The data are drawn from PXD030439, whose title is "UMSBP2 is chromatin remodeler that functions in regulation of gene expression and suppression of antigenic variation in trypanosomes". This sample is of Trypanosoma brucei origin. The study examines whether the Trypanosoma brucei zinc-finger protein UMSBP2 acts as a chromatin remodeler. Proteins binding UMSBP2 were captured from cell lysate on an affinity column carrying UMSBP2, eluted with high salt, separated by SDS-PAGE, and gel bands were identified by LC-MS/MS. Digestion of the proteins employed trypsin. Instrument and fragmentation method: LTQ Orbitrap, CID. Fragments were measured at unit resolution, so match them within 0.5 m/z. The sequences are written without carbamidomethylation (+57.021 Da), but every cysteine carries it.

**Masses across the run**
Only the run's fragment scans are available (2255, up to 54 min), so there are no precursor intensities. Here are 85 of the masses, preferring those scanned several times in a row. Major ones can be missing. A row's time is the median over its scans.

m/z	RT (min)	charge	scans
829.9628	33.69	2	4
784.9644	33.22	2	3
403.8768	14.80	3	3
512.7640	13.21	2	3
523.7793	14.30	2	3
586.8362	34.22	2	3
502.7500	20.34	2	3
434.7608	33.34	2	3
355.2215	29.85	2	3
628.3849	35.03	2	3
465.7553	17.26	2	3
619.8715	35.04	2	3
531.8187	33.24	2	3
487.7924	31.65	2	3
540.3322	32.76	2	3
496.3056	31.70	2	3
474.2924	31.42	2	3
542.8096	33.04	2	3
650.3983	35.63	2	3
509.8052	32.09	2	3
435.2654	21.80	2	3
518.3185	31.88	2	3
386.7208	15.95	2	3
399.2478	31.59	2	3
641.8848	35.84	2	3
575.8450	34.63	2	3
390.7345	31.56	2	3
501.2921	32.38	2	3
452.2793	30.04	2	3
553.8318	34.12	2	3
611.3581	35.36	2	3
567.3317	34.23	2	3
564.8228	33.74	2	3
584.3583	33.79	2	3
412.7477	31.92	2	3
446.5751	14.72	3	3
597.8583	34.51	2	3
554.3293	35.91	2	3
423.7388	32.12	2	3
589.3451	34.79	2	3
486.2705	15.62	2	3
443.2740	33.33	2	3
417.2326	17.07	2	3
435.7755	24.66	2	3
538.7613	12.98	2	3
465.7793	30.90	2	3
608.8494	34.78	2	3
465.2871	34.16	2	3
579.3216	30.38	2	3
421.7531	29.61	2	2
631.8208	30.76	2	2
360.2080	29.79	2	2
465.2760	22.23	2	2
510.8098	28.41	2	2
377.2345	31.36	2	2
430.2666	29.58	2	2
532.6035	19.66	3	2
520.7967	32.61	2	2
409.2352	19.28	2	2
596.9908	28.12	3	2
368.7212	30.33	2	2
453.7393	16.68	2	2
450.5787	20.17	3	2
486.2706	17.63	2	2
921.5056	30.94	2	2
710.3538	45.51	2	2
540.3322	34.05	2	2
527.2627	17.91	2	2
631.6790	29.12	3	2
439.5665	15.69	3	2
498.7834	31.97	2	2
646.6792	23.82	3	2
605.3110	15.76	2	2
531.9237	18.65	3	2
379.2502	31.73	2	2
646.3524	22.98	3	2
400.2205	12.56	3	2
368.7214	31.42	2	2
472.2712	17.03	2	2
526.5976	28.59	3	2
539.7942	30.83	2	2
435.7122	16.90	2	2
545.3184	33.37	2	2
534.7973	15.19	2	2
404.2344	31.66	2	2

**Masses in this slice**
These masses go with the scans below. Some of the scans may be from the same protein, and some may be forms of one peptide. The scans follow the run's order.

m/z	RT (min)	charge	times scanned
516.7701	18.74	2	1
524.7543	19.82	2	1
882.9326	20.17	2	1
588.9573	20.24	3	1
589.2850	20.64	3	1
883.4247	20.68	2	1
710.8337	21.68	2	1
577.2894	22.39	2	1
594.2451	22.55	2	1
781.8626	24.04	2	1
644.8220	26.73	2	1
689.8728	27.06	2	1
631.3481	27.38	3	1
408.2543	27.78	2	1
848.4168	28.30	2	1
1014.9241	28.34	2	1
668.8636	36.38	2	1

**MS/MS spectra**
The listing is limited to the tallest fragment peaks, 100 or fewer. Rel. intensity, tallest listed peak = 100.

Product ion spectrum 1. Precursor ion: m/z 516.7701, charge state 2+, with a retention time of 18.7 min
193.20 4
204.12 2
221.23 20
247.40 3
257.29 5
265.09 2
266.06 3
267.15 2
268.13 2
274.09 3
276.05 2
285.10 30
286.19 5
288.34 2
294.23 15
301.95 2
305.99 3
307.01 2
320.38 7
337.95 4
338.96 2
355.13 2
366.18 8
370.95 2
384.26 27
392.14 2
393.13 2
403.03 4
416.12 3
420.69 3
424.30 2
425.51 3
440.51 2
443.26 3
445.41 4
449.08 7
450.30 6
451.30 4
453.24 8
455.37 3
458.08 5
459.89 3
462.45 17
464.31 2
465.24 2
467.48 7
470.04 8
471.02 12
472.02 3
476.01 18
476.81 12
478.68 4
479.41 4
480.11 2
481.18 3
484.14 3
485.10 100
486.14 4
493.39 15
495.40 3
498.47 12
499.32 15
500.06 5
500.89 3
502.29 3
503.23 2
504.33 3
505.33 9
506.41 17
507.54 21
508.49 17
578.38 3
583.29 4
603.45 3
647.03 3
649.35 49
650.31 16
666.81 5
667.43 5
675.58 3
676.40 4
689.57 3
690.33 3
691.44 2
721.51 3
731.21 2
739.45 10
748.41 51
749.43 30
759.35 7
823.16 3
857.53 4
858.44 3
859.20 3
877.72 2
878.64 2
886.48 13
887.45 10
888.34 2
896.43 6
Annotation:
294.23  y2+
578.38  y5+
649.35  y6+
748.41  y7+
285.10  b2+
384.26  b3+
583.29  b5+
739.45  b7+
886.48  b8+
366.18  b3-H2O+
650.31  y6+ isotope
749.43  y7+ isotope
Possible sequences: {"M(+15.99)HVAQGVFK": 0.99}
Protein: tyrosine--tRNA ligase (Tb07.28B13.380, Q57WH7)

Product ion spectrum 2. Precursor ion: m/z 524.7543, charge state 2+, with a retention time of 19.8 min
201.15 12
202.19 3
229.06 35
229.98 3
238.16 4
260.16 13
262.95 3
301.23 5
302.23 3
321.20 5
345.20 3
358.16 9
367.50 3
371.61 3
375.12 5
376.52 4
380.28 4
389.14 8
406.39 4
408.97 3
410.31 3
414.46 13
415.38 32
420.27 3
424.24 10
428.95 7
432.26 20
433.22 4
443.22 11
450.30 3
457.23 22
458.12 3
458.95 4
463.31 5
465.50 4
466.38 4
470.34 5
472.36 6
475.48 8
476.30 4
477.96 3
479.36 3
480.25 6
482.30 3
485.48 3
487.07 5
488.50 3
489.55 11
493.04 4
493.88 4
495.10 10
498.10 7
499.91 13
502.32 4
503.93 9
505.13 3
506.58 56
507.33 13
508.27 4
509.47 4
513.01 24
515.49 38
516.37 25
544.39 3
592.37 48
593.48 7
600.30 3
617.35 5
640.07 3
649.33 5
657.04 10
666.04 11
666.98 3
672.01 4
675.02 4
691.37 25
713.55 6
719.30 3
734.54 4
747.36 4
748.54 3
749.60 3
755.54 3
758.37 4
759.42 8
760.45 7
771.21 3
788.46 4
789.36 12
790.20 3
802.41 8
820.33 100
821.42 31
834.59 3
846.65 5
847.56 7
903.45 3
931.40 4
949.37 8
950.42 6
Annotation:
260.16  y2+
432.26  y4+
592.37  y5+
691.37  y6+
820.33  y7+
949.37  y8+
475.48  y8++
229.06  b2+
358.16  b3+
457.23  b4+
617.35  b5+
789.36  b7+
802.41  y7-H2O+
931.40  y8-H2O+
201.15  a2+
515.49  parent-H2O++
433.22  y4+ isotope
458.12  b4+ isotope
593.48  y5+ isotope
790.20  b7+ isotope
821.42  y7+ isotope
950.42  y8+ isotope
Possible sequences: {"VEEVCGDLK": 0.99}
Protein: tyrosine--tRNA ligase (Tb07.28B13.380, Q57WH7)

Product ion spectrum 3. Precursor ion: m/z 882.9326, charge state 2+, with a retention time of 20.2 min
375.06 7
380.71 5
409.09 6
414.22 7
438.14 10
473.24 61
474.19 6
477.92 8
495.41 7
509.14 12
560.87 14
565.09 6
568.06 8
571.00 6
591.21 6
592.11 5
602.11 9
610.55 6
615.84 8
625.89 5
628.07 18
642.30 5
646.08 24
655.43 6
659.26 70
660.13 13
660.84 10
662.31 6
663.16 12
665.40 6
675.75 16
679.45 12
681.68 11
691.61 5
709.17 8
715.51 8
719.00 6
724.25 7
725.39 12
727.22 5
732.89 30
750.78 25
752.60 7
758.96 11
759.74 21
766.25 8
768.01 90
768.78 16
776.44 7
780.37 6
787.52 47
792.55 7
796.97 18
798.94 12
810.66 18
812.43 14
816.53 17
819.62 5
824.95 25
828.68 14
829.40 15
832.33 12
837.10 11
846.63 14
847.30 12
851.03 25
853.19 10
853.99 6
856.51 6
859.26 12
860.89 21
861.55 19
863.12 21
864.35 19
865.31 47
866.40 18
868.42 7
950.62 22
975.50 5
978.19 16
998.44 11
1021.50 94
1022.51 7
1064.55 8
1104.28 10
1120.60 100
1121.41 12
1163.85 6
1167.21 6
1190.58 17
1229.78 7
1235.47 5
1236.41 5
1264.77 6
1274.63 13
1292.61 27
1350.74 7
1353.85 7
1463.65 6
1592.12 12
Annotation:
473.24  y4+
659.26  y6+
787.52  y7+
950.62  y8+
1021.50  y9+
1120.60  y10+
560.87  y10++
1463.65  y14+
768.01  y15++
832.33  y16++
642.30  y6-NH3+
727.22  b8-NH3+
1274.63  y12-H2O+ or b13-H2O+
1292.61  y12+ or b13+
474.19  y4+ isotope
660.13  y6+ isotope
1022.51  y9+ isotope
1121.41  y10+ isotope
Possible sequences: {"TEANGGDVAYKGEGQLR": 0.99}
Protein: tyrosine--tRNA ligase (Tb07.28B13.380, Q57WH7)

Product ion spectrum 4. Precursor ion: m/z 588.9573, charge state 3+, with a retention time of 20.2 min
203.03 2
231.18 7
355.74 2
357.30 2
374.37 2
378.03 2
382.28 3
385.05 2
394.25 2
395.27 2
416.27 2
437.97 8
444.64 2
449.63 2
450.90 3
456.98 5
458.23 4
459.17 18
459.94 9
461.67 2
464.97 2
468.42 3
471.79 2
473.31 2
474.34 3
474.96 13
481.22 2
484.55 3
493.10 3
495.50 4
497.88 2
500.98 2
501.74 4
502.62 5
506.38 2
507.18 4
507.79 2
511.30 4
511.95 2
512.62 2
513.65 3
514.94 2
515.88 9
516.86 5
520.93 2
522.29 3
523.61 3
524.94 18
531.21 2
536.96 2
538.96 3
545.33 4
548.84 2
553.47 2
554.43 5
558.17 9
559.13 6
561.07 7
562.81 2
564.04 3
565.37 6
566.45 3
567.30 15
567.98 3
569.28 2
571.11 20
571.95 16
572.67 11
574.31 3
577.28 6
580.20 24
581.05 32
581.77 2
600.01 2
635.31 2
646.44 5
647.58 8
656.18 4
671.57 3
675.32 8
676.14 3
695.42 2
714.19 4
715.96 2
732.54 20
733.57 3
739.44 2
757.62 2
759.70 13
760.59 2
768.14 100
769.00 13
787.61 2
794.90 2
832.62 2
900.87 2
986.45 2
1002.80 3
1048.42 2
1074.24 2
Annotation:
511.30  y9++
732.54  y14++
768.14  y15++
231.18  b2+
675.32  b14++ or y13++
Possible sequences: {"TEANGGDVAYKGEGQLR": 0.99}
Protein: tyrosine--tRNA ligase (Tb07.28B13.380, Q57WH7)

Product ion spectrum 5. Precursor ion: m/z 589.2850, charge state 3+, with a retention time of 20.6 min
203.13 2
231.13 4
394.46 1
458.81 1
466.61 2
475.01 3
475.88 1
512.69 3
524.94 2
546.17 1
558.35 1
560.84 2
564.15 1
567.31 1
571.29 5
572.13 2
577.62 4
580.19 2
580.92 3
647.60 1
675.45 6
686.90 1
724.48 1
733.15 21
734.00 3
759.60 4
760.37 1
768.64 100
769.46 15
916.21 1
Annotation:
675.45  y13++
733.15  y14++
768.64  y15++
512.69  y15+++
231.13  b2+
759.60  y15-H2O++
203.13  a2+
Possible sequences: {"TEAN(+0.98)GGDVAYKGEGQLR": 0.85}
Protein: tyrosine--tRNA ligase (Tb07.28B13.380, Q57WH7)

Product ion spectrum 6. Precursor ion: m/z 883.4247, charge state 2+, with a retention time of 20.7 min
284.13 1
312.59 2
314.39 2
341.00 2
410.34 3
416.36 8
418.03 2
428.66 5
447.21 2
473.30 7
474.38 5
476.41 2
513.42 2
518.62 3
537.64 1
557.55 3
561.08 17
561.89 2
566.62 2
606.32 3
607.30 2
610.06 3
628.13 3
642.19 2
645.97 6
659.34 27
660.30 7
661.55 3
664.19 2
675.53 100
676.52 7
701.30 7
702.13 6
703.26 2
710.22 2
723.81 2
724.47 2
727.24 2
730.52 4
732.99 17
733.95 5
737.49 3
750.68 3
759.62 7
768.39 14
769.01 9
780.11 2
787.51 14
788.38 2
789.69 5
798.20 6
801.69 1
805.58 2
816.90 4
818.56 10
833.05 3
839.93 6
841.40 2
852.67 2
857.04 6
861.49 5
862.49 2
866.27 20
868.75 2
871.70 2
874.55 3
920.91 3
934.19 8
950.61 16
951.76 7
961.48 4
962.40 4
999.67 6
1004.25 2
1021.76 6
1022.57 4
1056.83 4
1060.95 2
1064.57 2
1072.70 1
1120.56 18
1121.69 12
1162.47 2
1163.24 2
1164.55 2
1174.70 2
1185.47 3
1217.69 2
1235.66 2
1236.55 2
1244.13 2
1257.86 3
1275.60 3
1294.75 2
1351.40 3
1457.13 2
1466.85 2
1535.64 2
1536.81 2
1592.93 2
The same neutral mass as scan 5, in a different charge state and at about the same time. Recurring here: that scan's y13++, y14++ and y15++.
Annotation:
416.36  y3+
473.30  y4+
659.34  y6+
787.51  y7+
950.61  y8+
1120.56  y10+
561.08  y10++
675.53  y13++
732.99  y14++
1535.64  y15+
768.39  y15++
833.05  y16++
1164.55  b12+
628.13  b7-H2O+
961.48  b10-H2O+
660.30  y6+ isotope
951.76  y8+ isotope
1121.69  y10+ isotope
1536.81  y15+ isotope
Possible sequences: {"TEAN(+0.98)GGDVAYKGEGQLR": 0.98}
Protein: tyrosine--tRNA ligase (Tb07.28B13.380, Q57WH7)

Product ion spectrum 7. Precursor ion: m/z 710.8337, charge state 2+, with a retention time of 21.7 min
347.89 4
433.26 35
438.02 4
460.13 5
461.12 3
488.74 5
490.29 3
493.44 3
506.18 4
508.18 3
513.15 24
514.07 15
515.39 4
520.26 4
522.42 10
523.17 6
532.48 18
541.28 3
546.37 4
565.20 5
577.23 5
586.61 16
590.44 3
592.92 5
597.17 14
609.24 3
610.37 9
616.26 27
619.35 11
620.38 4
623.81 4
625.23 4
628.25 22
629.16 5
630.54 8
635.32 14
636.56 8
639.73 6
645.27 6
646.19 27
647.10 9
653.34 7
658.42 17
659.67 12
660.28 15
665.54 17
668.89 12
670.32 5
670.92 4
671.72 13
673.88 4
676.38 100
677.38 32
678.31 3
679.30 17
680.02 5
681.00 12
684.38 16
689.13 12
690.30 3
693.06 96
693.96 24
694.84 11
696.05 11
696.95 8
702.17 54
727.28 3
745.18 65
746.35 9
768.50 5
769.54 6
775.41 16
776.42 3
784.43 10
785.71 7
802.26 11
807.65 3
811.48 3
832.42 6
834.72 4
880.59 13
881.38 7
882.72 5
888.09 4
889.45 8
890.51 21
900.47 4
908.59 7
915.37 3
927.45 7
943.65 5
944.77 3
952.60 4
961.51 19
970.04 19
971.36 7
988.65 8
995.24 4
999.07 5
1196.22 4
Annotation:
433.26  y3+
619.35  y5+
676.38  y6+
775.41  y7+
890.51  y8+
961.51  y9+
646.19  b6+
745.18  b7+
802.26  b8+
889.45  b9+
988.65  b10+
515.39  y4-NH3+
628.25  b6-H2O+
727.28  b7-H2O+
784.43  b8-H2O+
702.17  parent-H2O++
620.38  y5+ isotope
629.16  b6-H2O+ isotope
647.10  b6+ isotope
677.38  y6+ isotope
746.35  b7+ isotope
776.42  y7+ isotope
Possible sequences: {"(+42.01)-TTNTADVGSVEER": 0.99}
Protein: tyrosine--tRNA ligase (Tb07.28B13.380, Q57WH7)

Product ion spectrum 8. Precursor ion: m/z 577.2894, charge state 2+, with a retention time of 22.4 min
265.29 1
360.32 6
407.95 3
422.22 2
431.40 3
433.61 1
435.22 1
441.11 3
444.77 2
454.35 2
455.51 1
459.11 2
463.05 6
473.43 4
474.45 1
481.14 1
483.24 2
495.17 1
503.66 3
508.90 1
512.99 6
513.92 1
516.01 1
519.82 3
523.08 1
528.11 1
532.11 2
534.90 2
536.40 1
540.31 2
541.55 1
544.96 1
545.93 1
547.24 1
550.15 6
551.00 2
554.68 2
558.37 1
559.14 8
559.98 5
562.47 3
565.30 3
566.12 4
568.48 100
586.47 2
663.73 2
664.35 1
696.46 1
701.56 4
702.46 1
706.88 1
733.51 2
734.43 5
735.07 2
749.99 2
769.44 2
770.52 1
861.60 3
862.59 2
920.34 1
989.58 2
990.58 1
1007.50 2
Annotation:
360.32  y3+
473.43  y4+
701.56  y6+
861.60  y7+
431.40  y7++
512.99  y8++
540.31  a4+
568.48  parent-H2O++
474.45  y4+ isotope
702.46  y6+ isotope
862.59  y7+ isotope
Possible sequences: {"EYCDLIGRK": 0.98}
Protein: tyrosine--tRNA ligase (Tb07.28B13.380, Q57WH7)

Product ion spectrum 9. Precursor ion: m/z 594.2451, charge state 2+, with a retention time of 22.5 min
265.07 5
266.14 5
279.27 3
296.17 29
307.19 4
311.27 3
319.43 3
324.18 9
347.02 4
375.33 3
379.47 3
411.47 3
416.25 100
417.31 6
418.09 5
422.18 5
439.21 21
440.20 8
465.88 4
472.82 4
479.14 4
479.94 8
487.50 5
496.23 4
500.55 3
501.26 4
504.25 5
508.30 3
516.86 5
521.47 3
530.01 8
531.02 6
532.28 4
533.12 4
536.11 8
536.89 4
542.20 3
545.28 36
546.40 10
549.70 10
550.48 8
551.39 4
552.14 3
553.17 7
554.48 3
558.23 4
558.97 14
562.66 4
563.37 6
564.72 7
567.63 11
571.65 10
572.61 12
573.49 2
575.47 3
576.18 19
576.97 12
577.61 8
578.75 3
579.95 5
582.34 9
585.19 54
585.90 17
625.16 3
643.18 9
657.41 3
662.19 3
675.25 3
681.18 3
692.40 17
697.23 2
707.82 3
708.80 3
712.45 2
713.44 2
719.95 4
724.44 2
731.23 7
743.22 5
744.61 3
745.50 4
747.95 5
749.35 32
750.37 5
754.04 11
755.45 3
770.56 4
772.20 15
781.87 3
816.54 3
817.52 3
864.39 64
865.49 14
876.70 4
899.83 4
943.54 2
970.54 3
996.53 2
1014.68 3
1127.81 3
Annotation:
416.25  y4+
545.28  y5+
692.40  y6+
749.35  y7+
864.39  y8+
324.18  b2+
439.21  b3+
496.23  b4+
643.18  b5+
772.20  b6+
625.16  b5-H2O+
296.17  a2+
585.19  parent-H2O++
417.31  y4+ isotope
440.20  b3+ isotope
546.40  y5+ isotope
750.37  y7+ isotope
865.49  y8+ isotope
Possible sequences: {"CYDGFEPSGR": 0.99}
Protein: tyrosine--tRNA ligase (Tb07.28B13.380, Q57WH7)

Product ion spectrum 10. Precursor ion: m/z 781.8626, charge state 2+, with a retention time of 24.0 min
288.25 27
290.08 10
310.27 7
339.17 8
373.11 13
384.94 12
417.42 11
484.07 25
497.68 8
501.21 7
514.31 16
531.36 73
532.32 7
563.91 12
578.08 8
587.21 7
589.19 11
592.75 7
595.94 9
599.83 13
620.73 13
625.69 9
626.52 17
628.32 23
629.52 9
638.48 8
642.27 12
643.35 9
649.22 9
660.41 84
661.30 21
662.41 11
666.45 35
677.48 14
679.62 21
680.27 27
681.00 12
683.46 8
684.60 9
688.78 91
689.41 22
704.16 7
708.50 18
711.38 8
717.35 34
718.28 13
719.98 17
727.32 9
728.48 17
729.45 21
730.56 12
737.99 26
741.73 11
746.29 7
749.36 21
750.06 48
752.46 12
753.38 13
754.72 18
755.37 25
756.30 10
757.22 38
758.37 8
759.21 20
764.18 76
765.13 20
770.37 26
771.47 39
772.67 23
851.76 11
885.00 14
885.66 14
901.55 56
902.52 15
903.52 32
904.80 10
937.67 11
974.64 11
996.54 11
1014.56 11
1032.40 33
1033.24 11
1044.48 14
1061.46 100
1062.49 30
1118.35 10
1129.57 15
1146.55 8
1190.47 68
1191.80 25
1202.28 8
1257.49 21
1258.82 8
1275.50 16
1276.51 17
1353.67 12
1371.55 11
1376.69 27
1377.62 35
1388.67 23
Annotation:
288.25  y2+
417.42  y3+
531.36  y4+
660.41  y5+
901.55  y7+
1061.46  y8+
1190.47  y9+
595.94  y9++
1376.69  y11+
688.78  y11++
373.11  b4+
903.52  b8+
1032.40  b9+
1146.55  b10+
1275.50  b11+
1388.67  b12+
514.31  y4-NH3+
771.47  y6-NH3+
1014.56  b9-H2O+
1257.49  b11-H2O+
532.32  y4+ isotope
661.30  y5+ isotope
902.52  y7+ isotope
1033.24  b9+ isotope
1062.49  y8+ isotope
Possible sequences: {"SVGEECIQENELR": 0.99}
Protein: tyrosine--tRNA ligase (Tb07.28B13.380, Q57WH7)

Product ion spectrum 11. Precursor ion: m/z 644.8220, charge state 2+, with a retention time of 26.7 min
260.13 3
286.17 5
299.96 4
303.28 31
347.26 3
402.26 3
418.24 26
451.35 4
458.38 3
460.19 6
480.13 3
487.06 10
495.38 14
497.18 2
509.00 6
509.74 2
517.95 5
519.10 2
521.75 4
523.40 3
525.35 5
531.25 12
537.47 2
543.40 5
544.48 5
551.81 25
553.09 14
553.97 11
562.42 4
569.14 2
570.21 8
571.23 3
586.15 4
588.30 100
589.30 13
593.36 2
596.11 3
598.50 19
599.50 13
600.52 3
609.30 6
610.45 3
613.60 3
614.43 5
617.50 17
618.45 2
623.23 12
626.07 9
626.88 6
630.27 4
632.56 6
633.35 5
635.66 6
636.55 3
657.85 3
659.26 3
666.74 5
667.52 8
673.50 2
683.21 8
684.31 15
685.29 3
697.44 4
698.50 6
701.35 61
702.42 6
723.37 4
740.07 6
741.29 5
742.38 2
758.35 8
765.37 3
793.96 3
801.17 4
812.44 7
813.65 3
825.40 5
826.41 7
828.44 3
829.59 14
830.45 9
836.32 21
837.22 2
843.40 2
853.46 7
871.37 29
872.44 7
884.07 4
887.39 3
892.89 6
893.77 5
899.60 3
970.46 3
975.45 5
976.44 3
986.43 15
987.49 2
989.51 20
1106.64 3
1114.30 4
Annotation:
303.28  y2+
418.24  y3+
531.25  y4+
588.30  y5+
829.59  y7+
989.51  y8+
495.38  y8++
551.81  y9++
460.19  b4+
758.35  b7+
871.37  b8+
986.43  b9+
812.44  y7-NH3+
570.21  b5-H2O+
684.31  b6-NH3+
853.46  b8-H2O+
701.35  y6+ or b6+
589.30  y5+ isotope
685.29  b6-NH3+ isotope
830.45  y7+ isotope
872.44  b8+ isotope
987.49  b9+ isotope
Possible sequences: {"ADICQLGLDQR": 0.99}
Protein: tyrosine--tRNA ligase (Tb07.28B13.380, Q57WH7)

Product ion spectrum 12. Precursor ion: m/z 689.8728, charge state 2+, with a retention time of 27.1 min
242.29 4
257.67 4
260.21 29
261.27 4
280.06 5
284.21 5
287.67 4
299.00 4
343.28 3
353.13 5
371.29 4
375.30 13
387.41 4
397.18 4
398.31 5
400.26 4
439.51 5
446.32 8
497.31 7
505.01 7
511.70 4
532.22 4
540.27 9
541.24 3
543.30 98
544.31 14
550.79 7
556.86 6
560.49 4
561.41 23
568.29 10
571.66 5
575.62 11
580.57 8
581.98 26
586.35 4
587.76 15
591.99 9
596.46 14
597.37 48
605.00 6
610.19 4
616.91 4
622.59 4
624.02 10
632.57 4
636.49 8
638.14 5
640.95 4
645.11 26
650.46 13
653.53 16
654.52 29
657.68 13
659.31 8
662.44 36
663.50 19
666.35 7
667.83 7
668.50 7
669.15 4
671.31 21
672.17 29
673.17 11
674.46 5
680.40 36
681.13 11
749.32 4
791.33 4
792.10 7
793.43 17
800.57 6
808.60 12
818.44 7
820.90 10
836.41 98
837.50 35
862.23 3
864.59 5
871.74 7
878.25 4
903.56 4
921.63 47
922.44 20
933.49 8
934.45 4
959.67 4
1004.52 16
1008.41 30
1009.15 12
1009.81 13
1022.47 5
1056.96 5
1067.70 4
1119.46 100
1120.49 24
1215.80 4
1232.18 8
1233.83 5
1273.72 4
Annotation:
260.21  y2+
375.30  y3+
446.32  y4+
543.30  y5+
680.40  y6+
793.43  y7+
397.18  y7++
864.59  y8+
921.63  y9+
1008.41  y10+
561.41  y11++
654.52  y13++
371.29  b4+
586.35  b7+
836.41  b9+
933.49  b10+
1004.52  b11+
1119.46  b12+
903.56  y9-H2O+
353.13  b4-H2O+
497.31  b6-H2O+
568.29  b7-H2O+
818.44  b9-H2O+
343.28  a4+
681.13  parent-H2O++
544.31  y5+ isotope
837.50  b9+ isotope
922.44  y9+ isotope
934.45  b10+ isotope
1120.49  b12+ isotope
Possible sequences: {"ADALSGALHPADLK": 0.99}
Protein: tyrosine--tRNA ligase (Tb07.28B13.380, Q57WH7)

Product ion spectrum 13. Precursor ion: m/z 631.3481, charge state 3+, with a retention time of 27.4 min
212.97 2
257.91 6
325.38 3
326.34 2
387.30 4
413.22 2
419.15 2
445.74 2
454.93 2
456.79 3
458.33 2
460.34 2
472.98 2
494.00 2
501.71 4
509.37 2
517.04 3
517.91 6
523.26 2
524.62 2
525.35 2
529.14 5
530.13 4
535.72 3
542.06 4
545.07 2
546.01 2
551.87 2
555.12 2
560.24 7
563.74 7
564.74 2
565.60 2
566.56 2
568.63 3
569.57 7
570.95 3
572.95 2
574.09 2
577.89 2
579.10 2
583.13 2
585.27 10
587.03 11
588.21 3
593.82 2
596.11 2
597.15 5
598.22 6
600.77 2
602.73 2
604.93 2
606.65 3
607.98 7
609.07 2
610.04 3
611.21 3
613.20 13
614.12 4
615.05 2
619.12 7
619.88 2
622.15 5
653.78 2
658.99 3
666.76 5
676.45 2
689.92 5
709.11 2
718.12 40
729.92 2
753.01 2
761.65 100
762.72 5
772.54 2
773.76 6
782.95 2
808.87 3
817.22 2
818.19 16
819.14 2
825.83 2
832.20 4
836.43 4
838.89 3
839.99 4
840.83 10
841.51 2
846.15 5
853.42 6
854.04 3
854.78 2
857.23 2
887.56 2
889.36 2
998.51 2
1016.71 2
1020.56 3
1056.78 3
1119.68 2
Compared with scan 12, this peptide measures about 513.29 Da heavier. Shared peaks include scan 12's b9+ and b12+. Moved by the same mass, divided by the ion's charge: scan 12's y11++ to 818.19 (y16++ here).
Annotation:
718.12  y14++
761.65  y15++
818.19  y16++
836.43  b9+
1119.68  b12+
Possible sequences: {"ADALSGALHPADLKQAVSK": 0.90}
Protein: tyrosine--tRNA ligase (Tb07.28B13.380, Q57WH7)

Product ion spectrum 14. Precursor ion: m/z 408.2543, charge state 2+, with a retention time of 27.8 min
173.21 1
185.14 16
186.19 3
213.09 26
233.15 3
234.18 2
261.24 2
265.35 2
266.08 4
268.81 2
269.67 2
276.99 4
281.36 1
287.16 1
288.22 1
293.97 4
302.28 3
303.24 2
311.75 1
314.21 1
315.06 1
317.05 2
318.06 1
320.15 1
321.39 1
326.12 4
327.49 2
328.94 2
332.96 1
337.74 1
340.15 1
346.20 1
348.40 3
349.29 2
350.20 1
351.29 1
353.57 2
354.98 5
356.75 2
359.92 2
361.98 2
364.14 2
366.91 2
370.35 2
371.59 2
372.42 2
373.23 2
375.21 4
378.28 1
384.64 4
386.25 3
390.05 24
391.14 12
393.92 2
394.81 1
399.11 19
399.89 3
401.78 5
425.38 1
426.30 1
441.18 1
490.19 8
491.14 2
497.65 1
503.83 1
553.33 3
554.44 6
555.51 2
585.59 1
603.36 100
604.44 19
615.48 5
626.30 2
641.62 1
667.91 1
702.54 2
Annotation:
375.21  y3+
490.19  y4+
603.36  y5+
302.28  y5++
213.09  b2+
326.12  b3+
554.44  b5+
185.14  a2+
399.11  parent-H2O++
491.14  y4+ isotope
555.51  b5+ isotope
604.44  y5+ isotope
Possible sequences: {"LVLDISR": 0.98}
Protein: tyrosine--tRNA ligase (Tb07.28B13.380, Q57WH7)

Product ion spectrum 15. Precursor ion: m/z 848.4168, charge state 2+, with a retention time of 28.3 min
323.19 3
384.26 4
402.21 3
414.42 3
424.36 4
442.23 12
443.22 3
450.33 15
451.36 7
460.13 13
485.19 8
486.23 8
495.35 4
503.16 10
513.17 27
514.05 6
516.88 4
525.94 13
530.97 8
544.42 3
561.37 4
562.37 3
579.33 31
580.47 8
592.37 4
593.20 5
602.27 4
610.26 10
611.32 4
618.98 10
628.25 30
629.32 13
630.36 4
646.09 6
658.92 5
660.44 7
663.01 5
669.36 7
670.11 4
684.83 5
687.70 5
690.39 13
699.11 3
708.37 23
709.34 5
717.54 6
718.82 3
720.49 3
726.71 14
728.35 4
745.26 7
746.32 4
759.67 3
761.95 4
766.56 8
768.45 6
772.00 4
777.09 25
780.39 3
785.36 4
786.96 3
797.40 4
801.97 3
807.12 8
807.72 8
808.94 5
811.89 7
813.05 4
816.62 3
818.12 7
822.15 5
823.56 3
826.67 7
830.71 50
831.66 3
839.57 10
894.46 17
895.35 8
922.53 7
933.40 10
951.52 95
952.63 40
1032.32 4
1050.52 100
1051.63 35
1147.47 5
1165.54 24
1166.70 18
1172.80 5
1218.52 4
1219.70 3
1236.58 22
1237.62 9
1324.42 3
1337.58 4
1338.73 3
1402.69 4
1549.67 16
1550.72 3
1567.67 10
Relative to scan 7, the neutral mass is about 275.17 Da heavier. Shared peaks include scan 7's b7+. Moved by the same mass: that scan's y3+ to 708.37 (y5+ here), y5+ to 894.46 (y7+ here), y6+ to 951.52 (y8+ here), y7+ to 1050.52 (y9+ here), y8+ to 1165.54 (y10+ here).
Annotation:
450.33  y3+
579.33  y4+
708.37  y5+
894.46  y7+
951.52  y8+
1050.52  y9+
525.94  y9++
1165.54  y10+
1236.58  y11+
618.98  y11++
1337.58  y12+
669.36  y12++
726.71  y13++
777.09  y14++
460.13  b4+
745.26  b7+
1402.69  b13+
1549.67  b14+
561.37  y4-H2O+
690.39  y5-H2O+
933.40  y8-H2O+
1147.47  y10-H2O+
442.23  b4-H2O+
513.17  b5-H2O+
628.25  b6-H2O+
728.35  b7-NH3+
785.36  b8-NH3+
503.16  a5+
839.57  parent-H2O++
514.05  b5-H2O+ isotope
580.47  y4+ isotope
709.34  y5+ isotope
746.32  b7+ isotope
895.35  y7+ isotope
952.63  y8+ isotope
1051.63  y9+ isotope
1166.70  y10+ isotope
1237.62  y11+ isotope
1338.73  y12+ isotope
1550.72  b14+ isotope
Possible sequences: {"(+42.01)-TTNTADVGSVEERFK": 0.99}
Protein: tyrosine--tRNA ligase (Tb07.28B13.380, Q57WH7)

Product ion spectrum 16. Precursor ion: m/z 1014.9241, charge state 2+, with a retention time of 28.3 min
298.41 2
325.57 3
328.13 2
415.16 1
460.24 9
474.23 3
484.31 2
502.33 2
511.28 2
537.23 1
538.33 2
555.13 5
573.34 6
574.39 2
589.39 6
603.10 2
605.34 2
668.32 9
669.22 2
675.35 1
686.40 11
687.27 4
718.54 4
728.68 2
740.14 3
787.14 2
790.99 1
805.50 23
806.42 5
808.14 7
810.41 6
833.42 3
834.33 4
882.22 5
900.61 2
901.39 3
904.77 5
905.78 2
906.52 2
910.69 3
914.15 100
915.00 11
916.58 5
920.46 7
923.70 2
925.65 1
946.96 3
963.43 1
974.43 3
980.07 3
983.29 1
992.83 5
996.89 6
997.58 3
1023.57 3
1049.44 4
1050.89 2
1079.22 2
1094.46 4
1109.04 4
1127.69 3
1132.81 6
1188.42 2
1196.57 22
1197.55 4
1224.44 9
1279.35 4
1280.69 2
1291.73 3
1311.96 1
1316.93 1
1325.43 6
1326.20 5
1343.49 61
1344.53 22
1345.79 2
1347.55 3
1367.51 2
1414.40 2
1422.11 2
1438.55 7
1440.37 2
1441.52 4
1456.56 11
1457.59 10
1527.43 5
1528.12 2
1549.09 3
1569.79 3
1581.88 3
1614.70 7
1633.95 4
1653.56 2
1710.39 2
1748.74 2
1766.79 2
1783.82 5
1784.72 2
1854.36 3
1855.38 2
Annotation:
460.24  y4+
589.39  y5+
718.54  y6+
805.50  y7+
920.46  y8+
1049.44  y9+
1196.57  y10+
1343.49  y11+
1456.56  y12+
1614.70  y14+
808.14  y14++
914.15  y16++
502.33  b5+
573.34  b6+
686.40  b7+
833.42  b8+
1224.44  b11+
1569.79  b14+
1783.82  b16+
1438.55  y12-H2O+
555.13  b6-H2O+
668.32  b7-H2O+
474.23  a5+
574.39  b6+ isotope
669.22  b7-H2O+ isotope
687.27  b7+ isotope
806.42  y7+ isotope
1197.55  y10+ isotope
1344.53  y11+ isotope
1457.59  y12+ isotope
1784.72  b16+ isotope
Possible sequences: {"SDPDSAIFM(+15.99)EDSEEDVAR": 0.99}
Protein: tyrosine--tRNA ligase (Tb07.28B13.380, Q57WH7)

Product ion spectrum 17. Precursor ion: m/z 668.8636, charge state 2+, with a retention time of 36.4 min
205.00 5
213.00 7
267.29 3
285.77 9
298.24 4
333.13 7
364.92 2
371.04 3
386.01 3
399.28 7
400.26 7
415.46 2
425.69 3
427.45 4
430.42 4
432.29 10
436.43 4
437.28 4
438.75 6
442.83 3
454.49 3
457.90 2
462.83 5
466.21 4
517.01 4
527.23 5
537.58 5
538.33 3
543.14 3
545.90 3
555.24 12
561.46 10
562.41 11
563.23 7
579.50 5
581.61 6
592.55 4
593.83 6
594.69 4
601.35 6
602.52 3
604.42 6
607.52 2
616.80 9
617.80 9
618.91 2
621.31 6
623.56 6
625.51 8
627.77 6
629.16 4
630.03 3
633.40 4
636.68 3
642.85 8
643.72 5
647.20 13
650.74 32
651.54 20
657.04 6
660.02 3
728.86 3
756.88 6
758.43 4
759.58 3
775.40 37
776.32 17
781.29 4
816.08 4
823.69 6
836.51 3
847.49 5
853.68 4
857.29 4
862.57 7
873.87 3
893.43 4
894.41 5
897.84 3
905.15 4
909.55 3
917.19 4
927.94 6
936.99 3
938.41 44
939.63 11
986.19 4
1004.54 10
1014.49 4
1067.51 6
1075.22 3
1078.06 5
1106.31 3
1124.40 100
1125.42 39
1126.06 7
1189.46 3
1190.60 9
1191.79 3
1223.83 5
Annotation:
333.13  y2+
432.29  y3+
561.46  y4+
775.40  y6+
938.41  y7+
1067.51  y8+
1124.40  y9+
213.00  b2+
399.28  b4+
562.41  b5+
1004.54  b9+
1190.60  b10+
1125.42  y9+ isotope
1191.79  b10+ isotope
Possible sequences: {"IVGEYLTEVWK": 0.99}
Protein: tyrosine--tRNA ligase (Tb07.28B13.380, Q57WH7)

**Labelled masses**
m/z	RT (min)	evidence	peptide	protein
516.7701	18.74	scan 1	M(+15.99)HVAQGVFK	Tb07.28B13.380
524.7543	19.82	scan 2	VEEVCGDLK	Tb07.28B13.380
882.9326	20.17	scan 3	TEANGGDVAYKGEGQLR	Tb07.28B13.380
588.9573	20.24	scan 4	TEANGGDVAYKGEGQLR	Tb07.28B13.380
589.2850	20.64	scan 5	TEAN(+0.98)GGDVAYKGEGQLR	Tb07.28B13.380
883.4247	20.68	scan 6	TEAN(+0.98)GGDVAYKGEGQLR	Tb07.28B13.380
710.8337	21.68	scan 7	(+42.01)-TTNTADVGSVEER	Tb07.28B13.380
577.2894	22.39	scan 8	EYCDLIGRK	Tb07.28B13.380
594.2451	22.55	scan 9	CYDGFEPSGR	Tb07.28B13.380
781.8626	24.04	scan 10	SVGEECIQENELR	Tb07.28B13.380
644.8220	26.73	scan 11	ADICQLGLDQR	Tb07.28B13.380
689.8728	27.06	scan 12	ADALSGALHPADLK	Tb07.28B13.380
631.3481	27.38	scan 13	ADALSGALHPADLKQAVSK	Tb07.28B13.380
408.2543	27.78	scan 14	LVLDISR	Tb07.28B13.380
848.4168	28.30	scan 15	(+42.01)-TTNTADVGSVEERFK	Tb07.28B13.380
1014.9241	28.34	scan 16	SDPDSAIFM(+15.99)EDSEEDVAR	Tb07.28B13.380
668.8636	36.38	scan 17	IVGEYLTEVWK	Tb07.28B13.380

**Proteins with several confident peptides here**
- Scans 1, 2, 3, 4, 5, 6, 7, 8, 9, 10, 11, 12, 13, 14, 15, 16 and 17: 14 peptides of tyrosine--tRNA ligase (Tb07.28B13.380, Q57WH7). These scans cover residues 2-16, 20-32, 43-61, 99-109, 137-143, 184-194, 202-210, 234-251, 493-501 and 626-661 of its 697 residues.